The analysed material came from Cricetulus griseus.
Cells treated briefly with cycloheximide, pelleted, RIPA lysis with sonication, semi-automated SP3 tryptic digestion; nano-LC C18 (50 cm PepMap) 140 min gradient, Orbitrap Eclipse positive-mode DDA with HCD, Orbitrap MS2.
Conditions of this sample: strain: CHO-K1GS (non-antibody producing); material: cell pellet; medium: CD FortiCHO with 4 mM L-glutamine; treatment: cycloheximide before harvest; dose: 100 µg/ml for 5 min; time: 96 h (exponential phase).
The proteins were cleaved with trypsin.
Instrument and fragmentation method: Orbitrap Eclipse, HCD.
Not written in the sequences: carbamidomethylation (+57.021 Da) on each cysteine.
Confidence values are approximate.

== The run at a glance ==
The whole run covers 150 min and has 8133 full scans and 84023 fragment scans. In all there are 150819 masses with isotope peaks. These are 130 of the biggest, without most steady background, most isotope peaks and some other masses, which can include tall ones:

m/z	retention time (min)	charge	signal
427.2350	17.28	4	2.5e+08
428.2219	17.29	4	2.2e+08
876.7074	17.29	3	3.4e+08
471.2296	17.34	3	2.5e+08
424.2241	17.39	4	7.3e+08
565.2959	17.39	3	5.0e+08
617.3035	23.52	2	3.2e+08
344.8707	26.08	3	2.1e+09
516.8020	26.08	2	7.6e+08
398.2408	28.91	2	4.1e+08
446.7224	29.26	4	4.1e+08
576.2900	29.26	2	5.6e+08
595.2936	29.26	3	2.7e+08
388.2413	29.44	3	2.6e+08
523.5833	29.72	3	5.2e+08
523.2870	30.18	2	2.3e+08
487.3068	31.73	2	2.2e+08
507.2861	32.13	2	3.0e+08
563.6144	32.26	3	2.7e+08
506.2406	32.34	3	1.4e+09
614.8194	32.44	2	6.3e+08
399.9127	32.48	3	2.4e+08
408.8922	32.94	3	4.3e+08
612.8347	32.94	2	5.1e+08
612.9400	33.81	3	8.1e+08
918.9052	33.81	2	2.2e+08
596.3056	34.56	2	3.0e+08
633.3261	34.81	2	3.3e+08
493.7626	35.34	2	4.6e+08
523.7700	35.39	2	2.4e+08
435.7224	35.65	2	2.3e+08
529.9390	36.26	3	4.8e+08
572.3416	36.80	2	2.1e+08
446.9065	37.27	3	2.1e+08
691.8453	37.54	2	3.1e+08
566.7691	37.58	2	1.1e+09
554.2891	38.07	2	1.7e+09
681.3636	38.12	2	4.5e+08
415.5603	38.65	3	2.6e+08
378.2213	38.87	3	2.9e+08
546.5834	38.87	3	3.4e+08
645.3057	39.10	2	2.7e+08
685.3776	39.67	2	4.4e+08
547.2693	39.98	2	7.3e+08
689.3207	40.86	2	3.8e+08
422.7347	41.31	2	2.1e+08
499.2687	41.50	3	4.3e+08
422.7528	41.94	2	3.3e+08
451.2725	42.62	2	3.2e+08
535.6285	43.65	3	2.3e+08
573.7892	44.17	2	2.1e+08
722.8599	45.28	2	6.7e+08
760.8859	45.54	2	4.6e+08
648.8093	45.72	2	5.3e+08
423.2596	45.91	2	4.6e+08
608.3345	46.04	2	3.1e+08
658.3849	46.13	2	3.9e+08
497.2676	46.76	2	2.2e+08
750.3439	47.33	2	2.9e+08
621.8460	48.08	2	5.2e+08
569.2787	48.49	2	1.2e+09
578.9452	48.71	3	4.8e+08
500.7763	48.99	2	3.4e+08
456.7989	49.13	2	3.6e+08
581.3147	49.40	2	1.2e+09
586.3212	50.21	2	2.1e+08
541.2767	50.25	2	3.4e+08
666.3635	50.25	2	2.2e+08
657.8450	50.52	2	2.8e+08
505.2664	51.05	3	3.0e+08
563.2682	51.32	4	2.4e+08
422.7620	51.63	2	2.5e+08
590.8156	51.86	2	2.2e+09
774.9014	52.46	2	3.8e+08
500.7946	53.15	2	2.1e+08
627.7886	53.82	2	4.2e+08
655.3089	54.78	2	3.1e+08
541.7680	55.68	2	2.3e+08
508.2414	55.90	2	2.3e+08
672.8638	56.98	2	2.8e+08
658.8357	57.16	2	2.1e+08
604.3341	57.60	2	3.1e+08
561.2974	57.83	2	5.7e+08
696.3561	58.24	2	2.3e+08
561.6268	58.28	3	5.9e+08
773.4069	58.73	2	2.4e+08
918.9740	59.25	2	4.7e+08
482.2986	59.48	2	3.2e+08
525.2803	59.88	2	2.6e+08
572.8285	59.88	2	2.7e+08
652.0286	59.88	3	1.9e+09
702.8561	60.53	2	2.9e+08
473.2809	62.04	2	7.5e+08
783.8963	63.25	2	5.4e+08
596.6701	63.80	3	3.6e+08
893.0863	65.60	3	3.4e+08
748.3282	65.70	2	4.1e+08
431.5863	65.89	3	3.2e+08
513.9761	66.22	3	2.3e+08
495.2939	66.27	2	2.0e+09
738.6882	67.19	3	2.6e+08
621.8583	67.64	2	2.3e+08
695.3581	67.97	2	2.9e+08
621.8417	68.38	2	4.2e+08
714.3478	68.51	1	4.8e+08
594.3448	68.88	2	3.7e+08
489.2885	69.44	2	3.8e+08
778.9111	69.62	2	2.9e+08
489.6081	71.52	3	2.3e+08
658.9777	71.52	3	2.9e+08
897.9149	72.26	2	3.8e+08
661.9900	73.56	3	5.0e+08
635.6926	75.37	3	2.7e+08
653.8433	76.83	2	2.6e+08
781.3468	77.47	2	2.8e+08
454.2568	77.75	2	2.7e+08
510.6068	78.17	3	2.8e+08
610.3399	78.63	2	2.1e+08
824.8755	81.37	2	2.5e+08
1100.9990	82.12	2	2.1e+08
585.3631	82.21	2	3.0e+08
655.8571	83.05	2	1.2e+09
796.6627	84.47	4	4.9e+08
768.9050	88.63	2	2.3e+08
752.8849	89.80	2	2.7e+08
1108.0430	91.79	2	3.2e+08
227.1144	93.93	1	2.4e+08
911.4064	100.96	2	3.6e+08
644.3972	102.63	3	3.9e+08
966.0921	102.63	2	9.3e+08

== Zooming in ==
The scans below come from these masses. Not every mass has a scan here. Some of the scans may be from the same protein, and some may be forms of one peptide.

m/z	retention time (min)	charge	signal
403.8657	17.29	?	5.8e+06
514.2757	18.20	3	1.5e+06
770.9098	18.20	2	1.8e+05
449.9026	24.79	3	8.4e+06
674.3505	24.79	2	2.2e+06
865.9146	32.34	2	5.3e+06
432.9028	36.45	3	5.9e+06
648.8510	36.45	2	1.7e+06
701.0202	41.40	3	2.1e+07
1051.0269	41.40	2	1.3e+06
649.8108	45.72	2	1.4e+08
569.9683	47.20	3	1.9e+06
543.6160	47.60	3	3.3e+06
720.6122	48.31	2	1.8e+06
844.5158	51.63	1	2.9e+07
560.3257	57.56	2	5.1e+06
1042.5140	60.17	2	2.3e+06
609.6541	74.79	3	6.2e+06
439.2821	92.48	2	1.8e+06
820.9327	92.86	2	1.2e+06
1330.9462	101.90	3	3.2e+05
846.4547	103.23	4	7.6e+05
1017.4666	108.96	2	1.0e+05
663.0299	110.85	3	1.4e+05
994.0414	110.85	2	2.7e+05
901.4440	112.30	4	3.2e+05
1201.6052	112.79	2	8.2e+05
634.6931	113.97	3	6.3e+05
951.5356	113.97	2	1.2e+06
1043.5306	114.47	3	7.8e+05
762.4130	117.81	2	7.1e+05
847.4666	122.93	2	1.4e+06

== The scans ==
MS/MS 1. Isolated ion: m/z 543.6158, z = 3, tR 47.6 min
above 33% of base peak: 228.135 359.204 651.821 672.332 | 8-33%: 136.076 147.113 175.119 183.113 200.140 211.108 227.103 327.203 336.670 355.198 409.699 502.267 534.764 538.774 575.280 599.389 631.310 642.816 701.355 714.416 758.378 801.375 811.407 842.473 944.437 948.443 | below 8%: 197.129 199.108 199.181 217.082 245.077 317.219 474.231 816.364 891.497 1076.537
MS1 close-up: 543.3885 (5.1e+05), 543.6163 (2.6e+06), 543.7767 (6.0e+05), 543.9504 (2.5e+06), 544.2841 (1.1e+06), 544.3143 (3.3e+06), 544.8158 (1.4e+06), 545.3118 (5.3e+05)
Ion assignments: 175.119 [y1 +R] | 359.204 [y3 +PS] | 474.231 [y4 +D] | 575.280 [y5 +T] | 672.332 [y6 +P] | 336.670 [y6++] | 801.375 [y7 +E] | 948.443 [y8 +F] | 1076.537 [y9 +K] | 538.774 [y9++] | 651.821 [y11++ +PE] | 701.355 [y12++ +V] | 758.378 [y13++ +N] | 228.135 [b2 +LN] | 327.203 [b3 +V] | 642.816 [y11-H2O++] | 211.108 [b2-NH3] | 200.140 [a2] | 197.129 [int(VP)] | 199.108 [int(PT)] | 217.082 [int(TD)] | 227.103 [int(PE)] | 355.198 [int(PEK)] | 502.267 [int(PEKF)] | 631.310 [int(PEKFE)]
First choice: LNVPEKFEPTDPSR
Certainty: 99%
Source protein: Anion exchange protein (Slc4a7, A0A9J7F1C7)

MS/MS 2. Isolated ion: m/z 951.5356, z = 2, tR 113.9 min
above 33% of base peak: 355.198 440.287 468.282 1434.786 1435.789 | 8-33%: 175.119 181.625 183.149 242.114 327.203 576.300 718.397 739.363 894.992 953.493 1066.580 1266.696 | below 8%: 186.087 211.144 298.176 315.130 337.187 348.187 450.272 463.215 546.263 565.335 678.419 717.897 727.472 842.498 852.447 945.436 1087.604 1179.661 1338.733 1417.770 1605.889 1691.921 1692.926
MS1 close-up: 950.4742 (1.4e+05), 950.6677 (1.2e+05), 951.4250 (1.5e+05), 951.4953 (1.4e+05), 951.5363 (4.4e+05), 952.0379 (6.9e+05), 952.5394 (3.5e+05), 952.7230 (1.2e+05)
Ion assignments: 348.187 [y3 +SNK] | 463.215 [y4 +D] | 576.300 [y5 +L] | 739.363 [y6 +Y] | 852.447 [y7 +L] | 953.493 [y8 +T] | 1066.580 [y9 +L] | 1179.661 [y10 +L] | 1266.696 [y11 +S] | 1434.786 [y13 +PA] | 717.897 [y13++] | 1691.921 [y16 +SGL] | 894.992 [y17++ +P] | 211.144 [b2 +LP] | 298.176 [b3 +S] | 355.198 [b4 +G] | 468.282 [b5 +L] | 565.335 [b6 +P] | 1417.770 [y13-NH3] | 337.187 [b4-H2O] | 450.272 [b5-H2O] | 183.149 [a2] | 327.203 [a4] | 440.287 [a5] | 242.114 [int(PSG)] | 718.397 [y13++ M+1] | 1435.789 [y13 M+1] | 1692.926 [y16 M+1]
First choice: LPSGLPASLLTLYLDSNK
Certainty: 99%
Source protein: Decorin (H671_1g2241, A0A061IKY1)

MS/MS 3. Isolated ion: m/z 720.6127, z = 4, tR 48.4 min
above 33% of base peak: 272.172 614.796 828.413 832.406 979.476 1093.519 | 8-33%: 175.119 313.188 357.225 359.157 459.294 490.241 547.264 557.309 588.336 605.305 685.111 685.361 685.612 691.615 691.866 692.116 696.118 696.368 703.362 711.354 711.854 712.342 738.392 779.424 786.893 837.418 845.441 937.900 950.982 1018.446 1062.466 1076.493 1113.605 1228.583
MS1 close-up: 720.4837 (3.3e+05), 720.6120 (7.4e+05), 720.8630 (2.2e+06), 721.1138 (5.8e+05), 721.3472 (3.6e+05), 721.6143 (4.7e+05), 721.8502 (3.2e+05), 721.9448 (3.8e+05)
Ion assignments: 459.294 [y4] | 588.336 [y5 +E] | 703.362 [y6 +D] | 832.406 [y7 +E] | 979.476 [y8 +F] | 490.241 [y8++] | 1093.519 [y9 +N] | 547.264 [y9++] | 845.441 [y15++] | 357.225 [b3 +VTR] | 1062.466 [b9] | 786.893 [b14++] | 837.418 [b15++ +T] | 950.982 [b17++ +IN] | 1076.493 [y9-NH3] | 738.392 [b7-H3PO4] | 828.413 [b15-H2O++] | 696.118 [p-H3PO4++++] | 313.188 [int(PSK)] | 696.368 [p-H3PO4++++ M+1]
First choice: VTRPNTS[Phospho]PEKPVSVTINFEDEPSKK
Certainty: 85%
Not ruled out: VTRPNT[Phospho]SPEKPVSVTINFEDEPSKK [10%]
Source protein: Anion exchange protein (Slc4a7, A0A9J7F1C7)

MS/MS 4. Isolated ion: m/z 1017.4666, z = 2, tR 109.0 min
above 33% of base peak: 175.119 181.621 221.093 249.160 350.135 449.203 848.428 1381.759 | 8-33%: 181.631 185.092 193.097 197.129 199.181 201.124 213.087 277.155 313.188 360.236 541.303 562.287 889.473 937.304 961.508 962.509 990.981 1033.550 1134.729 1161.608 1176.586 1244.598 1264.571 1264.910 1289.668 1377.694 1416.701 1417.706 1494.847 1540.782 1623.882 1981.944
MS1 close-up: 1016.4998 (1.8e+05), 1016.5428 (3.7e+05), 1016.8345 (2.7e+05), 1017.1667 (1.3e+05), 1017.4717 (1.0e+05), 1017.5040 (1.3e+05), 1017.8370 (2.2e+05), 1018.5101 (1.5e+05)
Ion assignments: no assignments
First choice: no peptide assigned

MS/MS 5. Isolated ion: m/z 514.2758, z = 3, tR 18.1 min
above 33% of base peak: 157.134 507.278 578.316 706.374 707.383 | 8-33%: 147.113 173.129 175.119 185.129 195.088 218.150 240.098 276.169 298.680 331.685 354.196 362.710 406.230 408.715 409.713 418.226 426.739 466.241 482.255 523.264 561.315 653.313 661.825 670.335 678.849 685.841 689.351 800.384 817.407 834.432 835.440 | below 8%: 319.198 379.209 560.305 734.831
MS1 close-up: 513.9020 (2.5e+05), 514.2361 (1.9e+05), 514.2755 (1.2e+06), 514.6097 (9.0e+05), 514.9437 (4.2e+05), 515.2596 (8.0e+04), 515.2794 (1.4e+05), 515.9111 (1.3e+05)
Ion assignments: 147.113 [y1 +K] | 218.150 [y2 +A] | 319.198 [y3 +T] | 406.230 [y4 +S] | 507.278 [y5 +T] | 578.316 [y6 +A] | 706.374 [y7 +Q] | 834.432 [y8 +Q] | 678.849 [y13++] | 185.129 [b2 +AL] | 379.209 [b4 +GH] | 466.241 [b5 +S] | 707.383 [b7 +IQ] | 354.196 [b7++] | 835.440 [b8 +Q] | 418.226 [b8++] | 482.255 [b9++ +Q] | 560.305 [y6-H2O] | 689.351 [y7-NH3] | 817.407 [y8-NH3] | 408.715 [y8-H2O++] | 670.335 [y13-NH3++] | 561.315 [b6-H2O] | 409.713 [b8-NH3++] | 157.134 [a2] | 195.088 [int(GH)]
First choice: ALGHSIQQQATSTAK
Certainty: 99%
Source protein: Mitochondrial potassium channel isoform X1 (Ccdc51, A0A9J7FZA2)

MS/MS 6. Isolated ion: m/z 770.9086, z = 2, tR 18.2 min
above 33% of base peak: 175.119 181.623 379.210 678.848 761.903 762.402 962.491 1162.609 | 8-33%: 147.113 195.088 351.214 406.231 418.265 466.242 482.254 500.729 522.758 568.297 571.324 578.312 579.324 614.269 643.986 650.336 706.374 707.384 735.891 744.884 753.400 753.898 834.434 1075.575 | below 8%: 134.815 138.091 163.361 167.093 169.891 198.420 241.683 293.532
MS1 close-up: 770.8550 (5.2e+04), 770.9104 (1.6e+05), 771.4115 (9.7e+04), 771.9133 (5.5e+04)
The same neutral mass as scan 5, in a different charge state and at about the same time. Recurring here: that scan's b7, b9++, y1, y4, y6, y7, y8 and y13++.
Ion assignments: 147.113 [y1 +K] | 406.231 [y4 +STA] | 578.312 [y6 +AT] | 706.374 [y7 +Q] | 834.434 [y8 +Q] | 962.491 [y9 +Q] | 1075.575 [y10 +I] | 1162.609 [y11 +S] | 650.336 [y12++ +H] | 678.848 [y13++ +G] | 379.210 [b4] | 466.242 [b5 +S] | 579.324 [b6 +I] | 707.384 [b7 +Q] | 482.254 [b9++ +QQ] | 568.297 [b11++ +AT] | 351.214 [a4] | 761.903 [p-H2O++] | 762.402 [p-NH3++] | 167.093 [int(GH-CO)] | 195.088 [int(GH)]
First choice: ALGHSIQQQATSTAK
Certainty: 99%
Source protein: Mitochondrial potassium channel isoform X1 (Ccdc51, A0A9J7FZA2)

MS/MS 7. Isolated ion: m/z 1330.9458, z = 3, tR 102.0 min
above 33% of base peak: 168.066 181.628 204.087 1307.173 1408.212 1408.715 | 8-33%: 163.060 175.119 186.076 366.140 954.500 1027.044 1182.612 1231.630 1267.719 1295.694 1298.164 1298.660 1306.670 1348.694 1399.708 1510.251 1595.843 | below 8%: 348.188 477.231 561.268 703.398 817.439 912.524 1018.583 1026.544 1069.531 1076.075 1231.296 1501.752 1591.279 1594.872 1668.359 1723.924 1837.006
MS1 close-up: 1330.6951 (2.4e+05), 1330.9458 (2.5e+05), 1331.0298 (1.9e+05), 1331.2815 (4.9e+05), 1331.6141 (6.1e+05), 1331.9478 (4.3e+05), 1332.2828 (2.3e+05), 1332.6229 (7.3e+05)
Ion assignments: 348.188 [y3 +NSK] | 477.231 [y4 +E] | 703.398 [y6 +LL] | 817.439 [y7 +N] | 954.500 [y8 +H] | 1069.531 [y9 +D] | 1182.612 [y10 +L] | 1295.694 [y11 +I] | 1594.872 [y13 +WL] | 1026.544 [y17++] | 1076.075 [y18++ +V] | 561.268 [b5] | 168.066 [HexNAc-2H2O oxonium] | 186.076 [HexNAc-H2O oxonium] | 204.087 [HexNAc oxonium] | 366.140 [HexHexNAc oxonium] | 1306.670 [Y0++] | 1408.212 [Y1++] | 1027.044 [y17++ M+1] | 1408.715 [Y1++ M+1]
First choice: AFEN[Glycan:HexNAc2Hex6]VTDLQWLILDHNLLENSK
Certainty: 90%
Source protein: Decorin (H671_1g2241, A0A061IKY1)

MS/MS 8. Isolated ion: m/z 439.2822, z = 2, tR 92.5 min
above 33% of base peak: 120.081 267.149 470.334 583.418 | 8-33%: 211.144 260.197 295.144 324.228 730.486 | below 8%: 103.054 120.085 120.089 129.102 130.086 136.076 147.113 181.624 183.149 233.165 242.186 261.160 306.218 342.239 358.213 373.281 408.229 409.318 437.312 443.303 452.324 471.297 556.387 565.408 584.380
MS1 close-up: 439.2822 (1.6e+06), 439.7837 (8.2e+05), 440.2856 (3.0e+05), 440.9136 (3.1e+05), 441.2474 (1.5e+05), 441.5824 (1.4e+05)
Ion assignments: 147.113 [y1 +K] | 260.197 [y2 +L] | 373.281 [y3 +L] | 470.334 [y4 +P] | 583.418 [y5 +L] | 730.486 [y6 +F] | 295.144 [b2 +FF] | 408.229 [b3 +L] | 129.102 [y1-H2O] | 130.086 [y1-NH3] | 242.186 [y2-H2O] | 452.324 [y4-H2O] | 267.149 [a2] | 183.149 [int(LP-CO)] | 211.144 [int(LP)] | 233.165 [int(FL-CO)] | 261.160 [int(FL)] | 324.228 [int(LPL)] | 358.213 [int(FLP)] | 437.312 [int(LPLL)] | 471.297 [int(FLPL)] | 120.081 [imm(F)]
First choice: FFLPLLK
Certainty: 90%

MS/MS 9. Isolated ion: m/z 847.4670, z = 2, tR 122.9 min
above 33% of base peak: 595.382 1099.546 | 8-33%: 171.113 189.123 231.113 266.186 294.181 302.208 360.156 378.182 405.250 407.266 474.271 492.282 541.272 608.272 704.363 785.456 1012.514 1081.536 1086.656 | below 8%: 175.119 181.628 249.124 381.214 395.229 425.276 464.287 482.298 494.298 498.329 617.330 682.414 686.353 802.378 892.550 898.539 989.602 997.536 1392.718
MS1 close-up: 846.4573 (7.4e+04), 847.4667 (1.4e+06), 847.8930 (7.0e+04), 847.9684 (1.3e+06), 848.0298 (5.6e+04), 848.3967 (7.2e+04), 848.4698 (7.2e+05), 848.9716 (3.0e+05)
Ion assignments: 189.123 [y2 +GL] | 302.208 [y3 +L] | 498.329 [y5 +PV] | 595.382 [y6 +P] | 682.414 [y7 +S] | 892.550 [y9 +PL] | 989.602 [y10 +P] | 1086.656 [y11 +P] | 249.124 [b2 +FT] | 608.272 [b5 +FPD] | 802.378 [b7 +PP] | 1012.514 [b9 +PL] | 1099.546 [b10 +S] | 1392.718 [b13 +PPV] | 171.113 [y2-H2O] | 231.113 [b2-H2O] | 378.182 [b3-H2O] | 1081.536 [b10-H2O] | 294.181 [int(PPV)] | 360.156 [int(FPD)] | 381.214 [int(SPPV)] | 395.229 [int(PPLS)] | 405.250 [int(PPPL)] | 407.266 [int(PPVL)] | 464.287 [int(PPVLG)] | 492.282 [int(PPPLS)] | 617.330 [int(PDPPPL)]
First choice: FTFPDPPPLSPPVLGL
Certainty: 99%
Source protein: ATP-binding cassette sub-family F member 1 (Abcf1, A0A9J7J6T0)

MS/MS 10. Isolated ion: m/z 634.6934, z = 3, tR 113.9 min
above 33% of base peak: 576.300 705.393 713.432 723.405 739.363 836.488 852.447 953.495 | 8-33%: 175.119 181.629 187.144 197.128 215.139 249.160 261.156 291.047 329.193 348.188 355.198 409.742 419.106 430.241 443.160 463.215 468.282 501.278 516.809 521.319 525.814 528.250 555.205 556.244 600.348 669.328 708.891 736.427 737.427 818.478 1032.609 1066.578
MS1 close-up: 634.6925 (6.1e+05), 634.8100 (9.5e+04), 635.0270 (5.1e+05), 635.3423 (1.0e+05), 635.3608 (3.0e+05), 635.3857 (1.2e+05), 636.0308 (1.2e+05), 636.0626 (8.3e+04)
The same neutral mass as scan 2, at another charge and at about the same time. The peaks in common include scan 2's b5, y3, y4, y5, y6, y7, y8 and y9.
Ion assignments: 261.156 [y2 +NK] | 348.188 [y3 +S] | 463.215 [y4 +D] | 576.300 [y5 +L] | 739.363 [y6 +Y] | 852.447 [y7 +L] | 953.495 [y8 +T] | 1066.578 [y9 +L] | 355.198 [b4] | 468.282 [b5 +L] | 723.405 [b8 +PAS] | 836.488 [b9 +L] | 708.891 [y13-H2O++] | 705.393 [b8-H2O] | 818.478 [b9-H2O] | 1032.609 [b11-H2O] | 187.144 [int(LT-CO)] | 197.128 [int(LT-H2O)] | 215.139 [int(LT)]
First choice: LPSGLPASLLTLYLDSNK
Certainty: 99%
Source protein: Decorin (H671_1g2241, A0A061IKY1)

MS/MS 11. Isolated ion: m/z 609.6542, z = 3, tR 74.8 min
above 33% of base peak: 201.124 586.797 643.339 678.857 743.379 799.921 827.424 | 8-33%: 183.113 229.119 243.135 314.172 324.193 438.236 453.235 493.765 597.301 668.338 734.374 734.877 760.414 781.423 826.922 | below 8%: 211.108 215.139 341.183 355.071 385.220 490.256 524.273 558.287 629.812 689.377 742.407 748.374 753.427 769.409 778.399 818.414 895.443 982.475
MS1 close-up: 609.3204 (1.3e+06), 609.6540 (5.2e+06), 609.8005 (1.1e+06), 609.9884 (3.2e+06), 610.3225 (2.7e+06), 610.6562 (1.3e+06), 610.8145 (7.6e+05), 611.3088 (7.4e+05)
Ion assignments: 493.765 [y8++] | 558.287 [y9++ +E] | 586.797 [y10++ +G] | 643.339 [y11++ +L] | 678.857 [y12++ +A] | 743.379 [y13++ +E] | 799.921 [y14++ +L] | 229.119 [b2 +EV] | 769.409 [b14++] | 734.374 [y13-H2O++] | 211.108 [b2-H2O] | 324.193 [b3-H2O] | 453.235 [b4-H2O] | 524.273 [b5-H2O] | 201.124 [a2] | 215.139 [int(LE-CO)] | 243.135 [int(LE)] | 314.172 [int(LEA)] | 734.877 [y13-H2O++ M+1]
First choice: EVLEALGEVMVNRPRD
Certainty: 99%
Source protein: ATP-binding cassette sub-family F member 1 (Abcf1, A0A9J7J6T0)

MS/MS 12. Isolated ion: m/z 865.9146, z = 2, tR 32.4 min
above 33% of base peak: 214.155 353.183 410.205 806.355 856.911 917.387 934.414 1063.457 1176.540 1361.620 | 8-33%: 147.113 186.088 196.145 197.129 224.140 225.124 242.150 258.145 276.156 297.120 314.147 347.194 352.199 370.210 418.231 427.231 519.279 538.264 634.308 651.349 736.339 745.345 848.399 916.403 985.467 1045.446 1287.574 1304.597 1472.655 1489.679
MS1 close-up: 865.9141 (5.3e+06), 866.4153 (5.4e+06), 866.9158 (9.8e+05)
Ion assignments: 147.113 [y1 +K] | 276.156 [y2 +E] | 347.194 [y3 +A] | 418.231 [y4 +A] | 519.279 [y5 +T] | 634.308 [y6 +D] | 806.355 [y8 +GD] | 934.414 [y9 +Q] | 1063.457 [y10 +E] | 1176.540 [y11 +L] | 1304.597 [y12 +Q] | 1361.620 [y13 +G] | 1489.679 [y14 +Q] | 745.345 [y14++] | 242.150 [b2 +QL] | 370.210 [b3 +Q] | 427.231 [b4 +G] | 258.145 [y2-H2O] | 916.403 [y9-H2O] | 917.387 [y9-NH3] | 1045.446 [y10-H2O] | 1287.574 [y12-NH3] | 1472.655 [y14-NH3] | 736.339 [y14-H2O++] | 224.140 [b2-H2O] | 225.124 [b2-NH3] | 352.199 [b3-H2O] | 353.183 [b3-NH3] | 410.205 [b4-NH3] | 538.264 [b5-NH3] | 651.349 [b6-NH3] | 214.155 [a2] | 856.911 [p-H2O++] | 186.088 [int(QG)] | 314.147 [int(QGQ)]
First choice: QLQGQLEQGDDTAAEK
Certainty: 99%
Source protein: ATP-binding cassette sub-family F member 1 (Abcf1, A0A9J7J6T0)

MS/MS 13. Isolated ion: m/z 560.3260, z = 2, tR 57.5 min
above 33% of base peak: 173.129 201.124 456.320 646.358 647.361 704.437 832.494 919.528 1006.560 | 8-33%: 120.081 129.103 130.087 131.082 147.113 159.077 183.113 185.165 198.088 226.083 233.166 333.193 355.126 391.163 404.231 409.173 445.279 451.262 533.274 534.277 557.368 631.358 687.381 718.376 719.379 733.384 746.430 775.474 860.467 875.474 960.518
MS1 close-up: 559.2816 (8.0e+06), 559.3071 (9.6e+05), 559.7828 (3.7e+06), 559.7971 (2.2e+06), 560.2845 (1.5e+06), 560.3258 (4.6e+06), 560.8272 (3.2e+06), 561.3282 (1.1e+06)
Ion assignments: 147.113 [y1 +K] | 456.320 [y4 +PLV] | 557.368 [y5 +T] | 704.437 [y6 +F] | 775.474 [y7 +A] | 832.494 [y8 +G] | 919.528 [y9 +S] | 1006.560 [y10 +S] | 201.124 [b2 +IS] | 129.103 [y1-H2O] | 130.087 [y1-NH3] | 451.262 [y9-H2O++] | 183.113 [b2-H2O] | 173.129 [a2] | 120.081 [imm(F)]
First choice: ISSGAFTPLVK
Certainty: 99%
Source protein: Decorin (H671_1g2241, A0A061IKY1)

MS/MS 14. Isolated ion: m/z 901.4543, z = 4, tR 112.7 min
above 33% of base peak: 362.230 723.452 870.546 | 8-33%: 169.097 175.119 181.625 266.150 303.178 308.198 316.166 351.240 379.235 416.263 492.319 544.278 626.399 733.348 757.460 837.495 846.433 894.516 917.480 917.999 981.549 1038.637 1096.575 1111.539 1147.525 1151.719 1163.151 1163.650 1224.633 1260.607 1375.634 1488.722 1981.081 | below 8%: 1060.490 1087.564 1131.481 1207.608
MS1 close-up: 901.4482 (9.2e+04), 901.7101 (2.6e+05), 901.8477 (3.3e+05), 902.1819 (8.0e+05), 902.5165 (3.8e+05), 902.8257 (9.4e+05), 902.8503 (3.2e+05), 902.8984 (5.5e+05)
Ion assignments: 175.119 [y1 +R] | 303.178 [y2 +Q] | 266.150 [y4++ +VE] | 733.348 [y6 +SD] | 846.433 [y7 +L]
First choice: ATAHPGLEEPADGALPSSLLEQGSMILALSDVEQR
Certainty: 60%
Not ruled out: something else [40%]
Source protein: Mitochondrial potassium channel isoform X1 (Ccdc51, A0A9J7FZA2), if the peptide is right
Another precursor seems to contribute: APPLPPALIPALSQLQDSGNPPLIQR, charge 3, m/z 901.85; its peaks: 169.097 [b2] | 379.235 [b4] | 416.263 [y3] | 626.399 [y5] | 723.452 [y6] | 757.460 [b8] | 837.495 [y7] | 870.546 [b9] | 894.516 [y8] | 981.549 [y9] | 1038.637 [b11] | 1096.575 [y10] | 1151.719 [b12] | 1224.633 [y11] | 1981.081 [b20]

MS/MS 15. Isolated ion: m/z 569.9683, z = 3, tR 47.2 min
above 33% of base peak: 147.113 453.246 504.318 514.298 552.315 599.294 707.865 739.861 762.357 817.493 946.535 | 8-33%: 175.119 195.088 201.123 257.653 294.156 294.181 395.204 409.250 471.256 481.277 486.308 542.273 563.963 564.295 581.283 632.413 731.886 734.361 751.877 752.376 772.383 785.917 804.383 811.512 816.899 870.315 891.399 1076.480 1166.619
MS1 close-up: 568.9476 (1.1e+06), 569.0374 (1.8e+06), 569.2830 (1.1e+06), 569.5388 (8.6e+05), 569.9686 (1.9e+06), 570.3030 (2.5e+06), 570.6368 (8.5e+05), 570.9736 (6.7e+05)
Ion assignments: 147.113 [y1 +K] | 294.181 [y2 +F] | 504.318 [y4 +PL] | 632.413 [y5 +K] | 817.493 [y7 +GQ] | 409.250 [y7++] | 946.535 [y8 +E] | 1166.619 [y10 +GY] | 785.917 [y14++] | 195.088 [b2 +HG] | 294.156 [b3 +V] | 395.204 [b4 +T] | 542.273 [b5 +F] | 599.294 [b6 +G] | 762.357 [b7 +Y] | 891.399 [b8 +E] | 1076.480 [b10 +GQ] | 707.865 [b13++ +KPL] | 486.308 [y4-H2O] | 581.283 [b6-H2O] | 772.383 [b14-H2O++] | 734.361 [a7] | 563.963 [p-H2O+++] | 564.295 [p-NH3+++] | 201.123 [int(VT)]
First choice: HGVTFGYEGQKPLFK
Certainty: 99%
Source protein: ATP-binding cassette sub-family F member 1 (Abcf1, A0A9J7J6T0)

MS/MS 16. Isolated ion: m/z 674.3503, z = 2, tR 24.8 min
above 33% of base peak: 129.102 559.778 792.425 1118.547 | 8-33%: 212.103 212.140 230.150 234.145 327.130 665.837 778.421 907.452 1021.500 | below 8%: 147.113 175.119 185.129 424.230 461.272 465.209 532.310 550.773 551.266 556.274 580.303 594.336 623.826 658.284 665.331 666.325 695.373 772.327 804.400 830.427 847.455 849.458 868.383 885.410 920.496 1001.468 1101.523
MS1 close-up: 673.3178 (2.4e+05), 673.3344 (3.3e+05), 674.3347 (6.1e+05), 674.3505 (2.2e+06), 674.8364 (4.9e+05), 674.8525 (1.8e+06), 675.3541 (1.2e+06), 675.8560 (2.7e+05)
Ion assignments: 147.113 [y1 +K] | 234.145 [y2 +S] | 461.272 [y4 +NL] | 532.310 [y5 +A] | 695.373 [y6 +Y] | 792.425 [y7 +P] | 907.452 [y8 +D] | 1021.500 [y9 +N] | 1118.547 [y10 +P] | 559.778 [y10++] | 623.826 [y11++ +K] | 230.150 [b2 +TK] | 556.274 [b5 +PND] | 1001.468 [b9] | 129.102 [y1-H2O] | 1101.523 [y10-NH3] | 550.773 [y10-H2O++] | 551.266 [y10-NH3++] | 212.140 [b2-H2O] | 665.837 [p-NH3++] | 212.103 [int(PN)] | 327.130 [int(PND)] | 658.284 [int(PNDPYA)]
First choice: TKPNDPYANLSK
Certainty: 99%
Source protein: ATP-binding cassette sub-family F member 1 (Abcf1, A0A9J7J6T0)

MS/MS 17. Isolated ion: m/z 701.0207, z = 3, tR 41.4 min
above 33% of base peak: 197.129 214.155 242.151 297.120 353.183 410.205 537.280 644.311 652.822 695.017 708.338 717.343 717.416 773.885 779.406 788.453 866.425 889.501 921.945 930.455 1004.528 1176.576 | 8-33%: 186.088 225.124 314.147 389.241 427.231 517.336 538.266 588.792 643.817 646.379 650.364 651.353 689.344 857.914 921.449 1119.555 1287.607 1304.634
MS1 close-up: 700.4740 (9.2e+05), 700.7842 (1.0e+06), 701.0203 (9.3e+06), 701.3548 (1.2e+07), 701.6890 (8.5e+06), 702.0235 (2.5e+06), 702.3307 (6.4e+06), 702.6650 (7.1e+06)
Relative to scan 12, this peptide measures about 370.23 Da heavier. Shared peaks include that scan's b2 and b4. Shifted by that mass: that scan's y1 to 517.336 (y4 here), y2 to 646.379 (y5 here), y3 to 717.416 (y6 here), y4 to 788.453 (y7 here), y5 to 889.501 (y8 here).
Ion assignments: 389.241 [y3 +LEK] | 517.336 [y4 +K] | 646.379 [y5 +E] | 717.416 [y6 +A] | 788.453 [y7 +A] | 889.501 [y8 +T] | 1004.528 [y9 +D] | 1119.555 [y10 +D] | 1176.576 [y11 +G] | 588.792 [y11++] | 1304.634 [y12 +Q] | 652.822 [y12++] | 717.343 [y13++ +E] | 773.885 [y14++ +L] | 866.425 [y16++ +GQ] | 930.455 [y17++ +Q] | 242.151 [b2 +QL] | 427.231 [b4 +QG] | 1287.607 [y12-NH3] | 643.817 [y12-H2O++] | 644.311 [y12-NH3++] | 708.338 [y13-H2O++] | 857.914 [y16-NH3++] | 921.449 [y17-H2O++] | 921.945 [y17-NH3++] | 225.124 [b2-NH3] | 353.183 [b3-NH3] | 410.205 [b4-NH3] | 537.280 [b5-H2O] | 538.266 [b5-NH3] | 650.364 [b6-H2O] | 651.353 [b6-NH3] | 779.406 [b7-H2O] | 214.155 [a2] | 695.017 [p-H2O+++] | 186.088 [int(QG)] | 314.147 [int(QGQ)]
First choice: QLQGQLEQGDDTAAEKLEK
Certainty: 99%
Source protein: ATP-binding cassette sub-family F member 1 (Abcf1, A0A9J7J6T0)

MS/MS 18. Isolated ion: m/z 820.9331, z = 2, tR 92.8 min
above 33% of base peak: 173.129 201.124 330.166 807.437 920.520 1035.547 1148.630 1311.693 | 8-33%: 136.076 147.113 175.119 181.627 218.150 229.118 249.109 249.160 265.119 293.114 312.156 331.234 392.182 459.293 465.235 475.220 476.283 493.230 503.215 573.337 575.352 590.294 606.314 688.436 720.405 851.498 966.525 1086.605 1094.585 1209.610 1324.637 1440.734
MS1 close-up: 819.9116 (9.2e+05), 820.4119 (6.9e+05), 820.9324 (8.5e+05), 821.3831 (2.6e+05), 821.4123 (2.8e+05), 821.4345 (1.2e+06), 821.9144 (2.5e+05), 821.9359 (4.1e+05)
Ion assignments: 147.113 [y1 +K] | 218.150 [y2 +A] | 331.234 [y3 +I] | 459.293 [y4 +Q] | 573.337 [y5 +N] | 720.405 [y6 +F] | 807.437 [y7 +S] | 920.520 [y8 +L] | 1035.547 [y9 +D] | 1148.630 [y10 +L] | 1311.693 [y11 +Y] | 1440.734 [y12 +E] | 201.124 [b2 +SL] | 330.166 [b3 +E] | 493.230 [b4 +Y] | 606.314 [b5 +L] | 312.156 [b3-H2O] | 475.220 [b4-H2O] | 173.129 [a2] | 465.235 [a4] | 229.118 [int(LD)] | 265.119 [int(EY-CO)] | 293.114 [int(EY)] | 392.182 [int(YLD)] | 136.076 [imm(Y)]
First choice: SLEYLDLSFNQIAK
Certainty: 99%
Source protein: Decorin (H671_1g2241, A0A061IKY1)
Another precursor seems to contribute: FGIDDQDYLVSLTR, charge 2, m/z 821.41; its peaks: 175.119 [y1] | 476.283 [y4] | 575.352 [y5] | 688.436 [y6] | 851.498 [y7] | 966.525 [y8] | 1094.585 [y9] | 1209.610 [y10] | 1324.637 [y11]

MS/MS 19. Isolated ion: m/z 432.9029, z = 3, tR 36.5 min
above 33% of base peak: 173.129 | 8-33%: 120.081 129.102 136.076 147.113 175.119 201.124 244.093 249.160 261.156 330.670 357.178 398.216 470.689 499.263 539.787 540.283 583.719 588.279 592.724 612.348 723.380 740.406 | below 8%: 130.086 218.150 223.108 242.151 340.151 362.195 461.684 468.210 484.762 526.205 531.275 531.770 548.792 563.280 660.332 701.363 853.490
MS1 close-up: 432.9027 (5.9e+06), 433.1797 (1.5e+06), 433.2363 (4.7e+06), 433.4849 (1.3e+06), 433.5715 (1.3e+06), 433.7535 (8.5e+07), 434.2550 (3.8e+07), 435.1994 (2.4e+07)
Ion assignments: 147.113 [y1 +K] | 261.156 [y2 +N] | 398.216 [y3 +H] | 499.263 [y4 +T] | 612.348 [y5 +L] | 740.406 [y6 +Q] | 853.490 [y7 +L] | 484.762 [y8++ +D] | 548.792 [y9++ +Q] | 201.124 [b2 +SL] | 129.102 [y1-H2O] | 130.086 [y1-NH3] | 723.380 [y6-NH3] | 362.195 [y6-NH3++] | 539.787 [y9-H2O++] | 540.283 [y9-NH3++] | 173.129 [a2] | 242.151 [int(LQ)] | 244.093 [int(QD)] | 357.178 [int(LQD)]
First choice: SLQDLQLTHNK
Certainty: 99%
Source protein: Decorin (H671_1g2241, A0A061IKY1)

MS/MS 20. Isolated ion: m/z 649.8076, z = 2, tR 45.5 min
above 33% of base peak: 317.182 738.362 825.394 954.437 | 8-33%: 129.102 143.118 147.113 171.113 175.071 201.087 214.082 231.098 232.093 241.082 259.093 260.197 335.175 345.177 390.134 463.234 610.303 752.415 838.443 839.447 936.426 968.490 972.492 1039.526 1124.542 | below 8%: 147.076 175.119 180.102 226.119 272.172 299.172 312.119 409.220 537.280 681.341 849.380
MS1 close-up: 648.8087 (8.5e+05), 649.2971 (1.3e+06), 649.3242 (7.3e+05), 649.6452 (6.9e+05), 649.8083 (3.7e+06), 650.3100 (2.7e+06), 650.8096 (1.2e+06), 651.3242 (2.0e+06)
Ion assignments: 147.113 [y1 +K] | 335.175 [y3 +GM] | 463.234 [y4 +Q] | 610.303 [y5 +F] | 681.341 [y6 +A] | 738.362 [y7 +G] | 825.394 [y8 +S] | 954.437 [y9 +E] | 1124.542 [y11 +GI] | 175.071 [b2 +SS] | 232.093 [b3 +G] | 345.177 [b4 +I] | 129.102 [y1-H2O] | 936.426 [y9-H2O] | 214.082 [b3-H2O] | 147.076 [a2] | 317.182 [a4] | 143.118 [int(GI-CO)] | 171.113 [int(GI)]
First choice: SSGIESGAFQGMK
Certainty: 99%
Source protein: Decorin (H671_1g2241, A0A061IKY1)

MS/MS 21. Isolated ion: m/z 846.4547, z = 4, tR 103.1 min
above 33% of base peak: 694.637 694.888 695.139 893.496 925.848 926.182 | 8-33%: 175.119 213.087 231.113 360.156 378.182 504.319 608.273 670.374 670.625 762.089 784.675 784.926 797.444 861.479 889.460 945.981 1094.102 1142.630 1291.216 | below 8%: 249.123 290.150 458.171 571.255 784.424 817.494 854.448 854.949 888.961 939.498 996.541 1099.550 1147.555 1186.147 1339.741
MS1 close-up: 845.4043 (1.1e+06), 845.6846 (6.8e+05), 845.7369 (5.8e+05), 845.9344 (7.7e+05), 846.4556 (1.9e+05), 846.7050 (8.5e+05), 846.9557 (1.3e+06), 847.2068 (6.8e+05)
Against scan 9, this peptide measures about 1688.87 Da heavier. Recurring here: scan 9's b2, b5 and b10.
Ion assignments: 504.319 [y4] | 817.494 [y7 +GQK] | 854.448 [y15++] | 939.498 [y17++ +GL] | 1094.102 [y20++ +PVL] | 1142.630 [y21++ +P] | 762.089 [y21+++] | 1186.147 [y22++ +S] | 1291.216 [y24++ +PL] | 1339.741 [y25++ +P] | 893.496 [y25+++] | 925.848 [y26+++ +P] | 996.541 [y28+++ +PD] | 784.424 [y29++++ +F] | 249.123 [b2 +FT] | 608.273 [b5 +FPD] | 1099.550 [b10] | 231.113 [b2-H2O] | 378.182 [b3-H2O] | 360.156 [int(FPD)] | 784.675 [y29++++ M+1] | 784.926 [y29++++ M+2] | 854.949 [y15++ M+1] | 926.182 [y26+++ M+1]
First choice: FTFPDPPPLSPPVLGLHGVTFGYEGQKPLFK
Certainty: 90%
Source protein: ATP-binding cassette sub-family F member 1 (Abcf1, A0A9J7J6T0)

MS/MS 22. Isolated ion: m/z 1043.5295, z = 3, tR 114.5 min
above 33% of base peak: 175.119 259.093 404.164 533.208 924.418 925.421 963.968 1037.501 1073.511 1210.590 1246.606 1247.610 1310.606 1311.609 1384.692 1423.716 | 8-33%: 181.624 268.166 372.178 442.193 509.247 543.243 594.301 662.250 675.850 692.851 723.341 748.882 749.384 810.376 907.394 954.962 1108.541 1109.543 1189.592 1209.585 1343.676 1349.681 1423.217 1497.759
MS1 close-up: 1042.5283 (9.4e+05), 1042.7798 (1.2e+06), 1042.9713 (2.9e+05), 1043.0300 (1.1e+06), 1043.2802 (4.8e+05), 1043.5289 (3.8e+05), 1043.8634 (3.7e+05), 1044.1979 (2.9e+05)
Ion assignments: 175.119 [y1 +R] | 1073.511 [y9] | 1384.692 [y12 +PTL] | 692.851 [y12++] | 963.968 [y18++] | 954.962 [y18-H2O++] | 1497.759 [b16-NH3] | 442.193 [int(PGTGE)] | 543.243 [int(PGTGET)]
First choice: QALTSSFASLPVPGTGETPTLGTLDFYMAR
Certainty: 60%
Not ruled out: something else [40%]
Source protein: SWI/SNF-related matrix-associated actin-dependent regulator of chromatin subfamily E member 1-related (A0A8C2QJK8), if the peptide is right
Another precursor seems to contribute: AALPSHVVTMLDNFPTNLHPMSQLSAAITALNSESNFAR, charge 4, m/z 1042.28; its peaks: 594.301 [y5] | 723.341 [y6] | 810.376 [y7] | 924.418 [y8] | 1037.501 [y9] | 1108.541 [y10] | 1209.585 [y11] | 1349.681 [b13]

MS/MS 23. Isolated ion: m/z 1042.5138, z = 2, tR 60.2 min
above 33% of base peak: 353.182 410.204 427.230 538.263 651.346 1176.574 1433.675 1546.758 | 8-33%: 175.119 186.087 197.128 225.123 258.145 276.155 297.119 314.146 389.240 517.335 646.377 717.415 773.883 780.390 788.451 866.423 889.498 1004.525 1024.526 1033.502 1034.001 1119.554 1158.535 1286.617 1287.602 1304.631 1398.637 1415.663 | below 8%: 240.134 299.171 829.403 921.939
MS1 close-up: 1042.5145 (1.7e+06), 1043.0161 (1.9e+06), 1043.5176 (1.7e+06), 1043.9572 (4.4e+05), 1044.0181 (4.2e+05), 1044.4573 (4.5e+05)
Against scan 17, the neutral mass is about 17.03 Da lighter. Recurring here: scan 17's y7, y8, y9, y10, y11, y12, y14++ and y16++. Moved by the same mass: scan 17's b2 to 225.123, b4 to 410.204.
Ion assignments: 276.155 [y2 +EK] | 389.240 [y3 +L] | 517.335 [y4 +K] | 646.377 [y5 +E] | 717.415 [y6 +A] | 788.451 [y7 +A] | 889.498 [y8 +T] | 1004.525 [y9 +D] | 1119.554 [y10 +D] | 1176.574 [y11 +G] | 1304.631 [y12 +Q] | 1433.675 [y13 +E] | 1546.758 [y14 +L] | 773.883 [y14++] | 866.423 [y16++ +GQ] | 225.123 [b2 +[Gln->pyro-Glu]-QL] | 353.182 [b3 +Q] | 410.204 [b4 +G] | 538.263 [b5 +Q] | 651.346 [b6 +L] | 780.390 [b7 +E] | 258.145 [y2-H2O] | 1286.617 [y12-H2O] | 1287.602 [y12-NH3] | 1415.663 [y13-H2O] | 829.403 [y15-NH3++] | 921.939 [y17-NH3++] | 197.128 [a2] | 1033.502 [p-H2O++] | 1034.001 [p-NH3++] | 186.087 [int(QG)] | 299.171 [int(LQG)] | 314.146 [int(QGQ)] | 427.230 [int(LQGQ)]
First choice: [Gln->pyro-Glu]-QLQGQLEQGDDTAAEKLEK
Certainty: 99%
Source protein: ATP-binding cassette sub-family F member 1 (Abcf1, A0A9J7J6T0)

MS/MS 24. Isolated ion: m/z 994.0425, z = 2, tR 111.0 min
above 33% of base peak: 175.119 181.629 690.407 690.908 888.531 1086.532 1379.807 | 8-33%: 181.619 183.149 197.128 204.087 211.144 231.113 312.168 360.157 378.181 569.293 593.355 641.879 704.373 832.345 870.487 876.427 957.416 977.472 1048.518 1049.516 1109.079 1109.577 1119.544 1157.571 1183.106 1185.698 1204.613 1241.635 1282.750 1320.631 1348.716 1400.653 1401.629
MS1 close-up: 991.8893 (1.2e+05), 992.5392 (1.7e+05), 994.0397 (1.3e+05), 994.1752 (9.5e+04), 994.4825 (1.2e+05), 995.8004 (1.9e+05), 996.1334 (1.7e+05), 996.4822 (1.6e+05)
Against scan 9, this peptide measures about 293.15 Da heavier. Moved by the same mass: scan 9's y6 to 888.531 (y9 here), y9 to 1185.698 (y12 here), y10 to 1282.750 (y13 here), y11 to 1379.807 (y14 here).
Ion assignments: 312.168 [y3 +HGV] | 888.531 [y9] | 1185.698 [y12 +PLS] | 593.355 [y12++] | 1282.750 [y13 +P] | 641.879 [y13++] | 1379.807 [y14 +P] | 690.407 [y14++] | 231.113 [b2-H2O] | 378.181 [b3-H2O] | 360.157 [int(FPD)] | 690.908 [y14++ M+1]
First choice: FTFPDPPPLSPPVLGLHGV
Certainty: 90%
Source protein: ATP-binding cassette sub-family F member 1 (Abcf1, A0A9J7J6T0)

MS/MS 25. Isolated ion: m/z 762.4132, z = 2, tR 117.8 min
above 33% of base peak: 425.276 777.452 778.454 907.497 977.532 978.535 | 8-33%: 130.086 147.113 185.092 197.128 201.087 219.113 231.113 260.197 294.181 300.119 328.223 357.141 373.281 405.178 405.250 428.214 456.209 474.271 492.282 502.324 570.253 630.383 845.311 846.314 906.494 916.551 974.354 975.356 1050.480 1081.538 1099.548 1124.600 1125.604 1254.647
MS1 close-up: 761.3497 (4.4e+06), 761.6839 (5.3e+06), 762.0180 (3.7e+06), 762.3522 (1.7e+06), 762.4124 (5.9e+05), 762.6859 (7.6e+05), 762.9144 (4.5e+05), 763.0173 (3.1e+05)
Compared with scan 9, this peptide measures about 170.11 Da lighter. The peaks in common include that scan's b10. Moved by the same mass: that scan's y5 to 328.223 (y3 here), y6 to 425.276 (y4 here), y11 to 916.551 (y9 here).
Ion assignments: 328.223 [y3 +PVL] | 425.276 [y4 +P] | 916.551 [y9] | 1099.548 [b10] | 231.113 [b2-H2O] | 1081.538 [b10-H2O] | 294.181 [int(PPV)] | 405.250 [int(PPPL)] | 492.282 [int(PPPLS)]
First choice: FTFPDPPPLSPPVL
Certainty: 60%
Not ruled out: something else [40%]
Source protein: ATP-binding cassette sub-family F member 1 (Abcf1, A0A9J7J6T0), if the peptide is right

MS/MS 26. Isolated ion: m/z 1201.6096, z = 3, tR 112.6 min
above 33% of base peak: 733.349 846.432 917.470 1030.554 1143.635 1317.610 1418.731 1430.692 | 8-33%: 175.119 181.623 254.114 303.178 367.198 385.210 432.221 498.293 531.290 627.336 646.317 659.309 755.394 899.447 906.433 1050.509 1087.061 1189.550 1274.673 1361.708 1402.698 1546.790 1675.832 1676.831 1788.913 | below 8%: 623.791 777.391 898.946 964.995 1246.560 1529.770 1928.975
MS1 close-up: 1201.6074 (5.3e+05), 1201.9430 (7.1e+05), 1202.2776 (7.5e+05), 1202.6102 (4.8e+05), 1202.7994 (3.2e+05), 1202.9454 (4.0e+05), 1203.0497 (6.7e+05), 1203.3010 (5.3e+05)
Ion assignments: 175.119 [y1 +R] | 303.178 [y2 +Q] | 432.221 [y3 +E] | 531.290 [y4 +V] | 646.317 [y5 +D] | 733.349 [y6 +S] | 846.432 [y7 +L] | 917.470 [y8 +A] | 1030.554 [y9 +L] | 1143.635 [y10 +I] | 1274.673 [y11 +M] | 1361.708 [y12 +S] | 1418.731 [y13 +G] | 1546.790 [y14 +Q] | 1675.832 [y15 +E] | 1788.913 [y16 +L] | 1087.061 [y20++] | 777.391 [b8] | 906.433 [b9 +E] | 1189.550 [b12 +PAD] | 1246.560 [b13 +G] | 623.791 [b13++] | 1317.610 [b14 +A] | 659.309 [b14++] | 1430.692 [b15 +L] | 1529.770 [y14-NH3] | 898.946 [b19-H2O++] | 1402.698 [a15] | 385.210 [int(LPSS)] | 498.293 [int(PSSLL)] | 627.336 [int(PSSLLE)] | 899.447 [b19-H2O++ M+1] | 1676.831 [y15 M+1]
First choice: ATAHPGLEEPADGALPSSLLEQGSMILALSDVEQR
Certainty: 99%
Source protein: Mitochondrial potassium channel isoform X1 (Ccdc51, A0A9J7FZA2)

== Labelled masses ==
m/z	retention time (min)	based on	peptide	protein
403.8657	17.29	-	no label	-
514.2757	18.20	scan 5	ALGHSIQQQATSTAK	Ccdc51
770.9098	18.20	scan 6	ALGHSIQQQATSTAK	Ccdc51
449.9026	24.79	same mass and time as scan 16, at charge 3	TKPNDPYANLSK	Abcf1
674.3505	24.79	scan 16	TKPNDPYANLSK	Abcf1
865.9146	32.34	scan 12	QLQGQLEQGDDTAAEK	Abcf1
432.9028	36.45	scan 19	SLQDLQLTHNK	Decorin (A0A061IKY1)
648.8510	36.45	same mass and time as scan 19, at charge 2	SLQDLQLTHNK	Decorin (A0A061IKY1)
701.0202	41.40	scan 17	QLQGQLEQGDDTAAEKLEK	Abcf1
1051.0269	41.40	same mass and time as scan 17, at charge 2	QLQGQLEQGDDTAAEKLEK	Abcf1
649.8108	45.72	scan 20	SSGIESGAFQGMK	Decorin (A0A061IKY1)
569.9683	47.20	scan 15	HGVTFGYEGQKPLFK	Abcf1
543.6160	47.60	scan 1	LNVPEKFEPTDPSR	Slc4a7
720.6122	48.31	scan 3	VTRPNTS[Phospho]PEKPVSVTINFEDEPSKK (site uncertain)	Slc4a7
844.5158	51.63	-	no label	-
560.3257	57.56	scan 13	ISSGAFTPLVK	Decorin (A0A061IKY1)
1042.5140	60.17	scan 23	[Gln->pyro-Glu]-QLQGQLEQGDDTAAEKLEK	Abcf1
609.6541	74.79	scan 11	EVLEALGEVMVNRPRD	Abcf1
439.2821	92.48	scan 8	FFLPLLK	-
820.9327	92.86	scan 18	SLEYLDLSFNQIAK	Decorin (A0A061IKY1)
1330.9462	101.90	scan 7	AFEN[Glycan:HexNAc2Hex6]VTDLQWLILDHNLLENSK	Decorin (A0A061IKY1)
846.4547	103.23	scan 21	FTFPDPPPLSPPVLGLHGVTFGYEGQKPLFK	Abcf1
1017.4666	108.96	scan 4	no label	-
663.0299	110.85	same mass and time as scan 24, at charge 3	FTFPDPPPLSPPVLGLHGV	Abcf1
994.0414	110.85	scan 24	FTFPDPPPLSPPVLGLHGV	Abcf1
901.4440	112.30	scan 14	ATAHPGLEEPADGALPSSLLEQGSMILALSDVEQR (uncertain)	Ccdc51, if the peptide is right
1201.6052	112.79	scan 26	ATAHPGLEEPADGALPSSLLEQGSMILALSDVEQR	Ccdc51
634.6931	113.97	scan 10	LPSGLPASLLTLYLDSNK	Decorin (A0A061IKY1)
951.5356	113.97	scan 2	LPSGLPASLLTLYLDSNK	Decorin (A0A061IKY1)
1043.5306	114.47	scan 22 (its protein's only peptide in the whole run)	QALTSSFASLPVPGTGETPTLGTLDFYMAR (uncertain)	SWI/SNF-related matrix-associated actin-dependent regulator of chromatin subfamily E member 1-related (A0A8C2QJK8), if the peptide is right (rests on one peptide)
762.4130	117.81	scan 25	FTFPDPPPLSPPVL (uncertain)	Abcf1, if the peptide is right
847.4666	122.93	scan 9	FTFPDPPPLSPPVLGL	Abcf1

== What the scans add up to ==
- Scans 1 and 3: 2 peptides of Anion exchange protein (Slc4a7, A0A9J7F1C7). These scans cover residues 898-911 and 1224-1248 of its 1256 residues.
- Scans 2, 7, 10, 13, 18, 19 and 20: 6 peptides of Decorin (H671_1g2241, A0A061IKY1). These scans cover residues 163-173, 231-243, 519-540, 572-582 and 619-650 of its 772 residues.
- Scans 5, 6 and 26: 2 peptides of Mitochondrial potassium channel isoform X1 (Ccdc51, A0A9J7FZA2). These scans cover residues 69-83 and 345-379 of its 413 residues. Scan 14 may belong here too.
- Scans 9, 11, 12, 15, 16, 17, 21, 23 and 24: 8 peptides of ATP-binding cassette sub-family F member 1 (Abcf1, A0A9J7J6T0). These scans cover residues 242-253, 394-412, 610-640 and 828-843 of its 843 residues. Scan 25 may belong here too.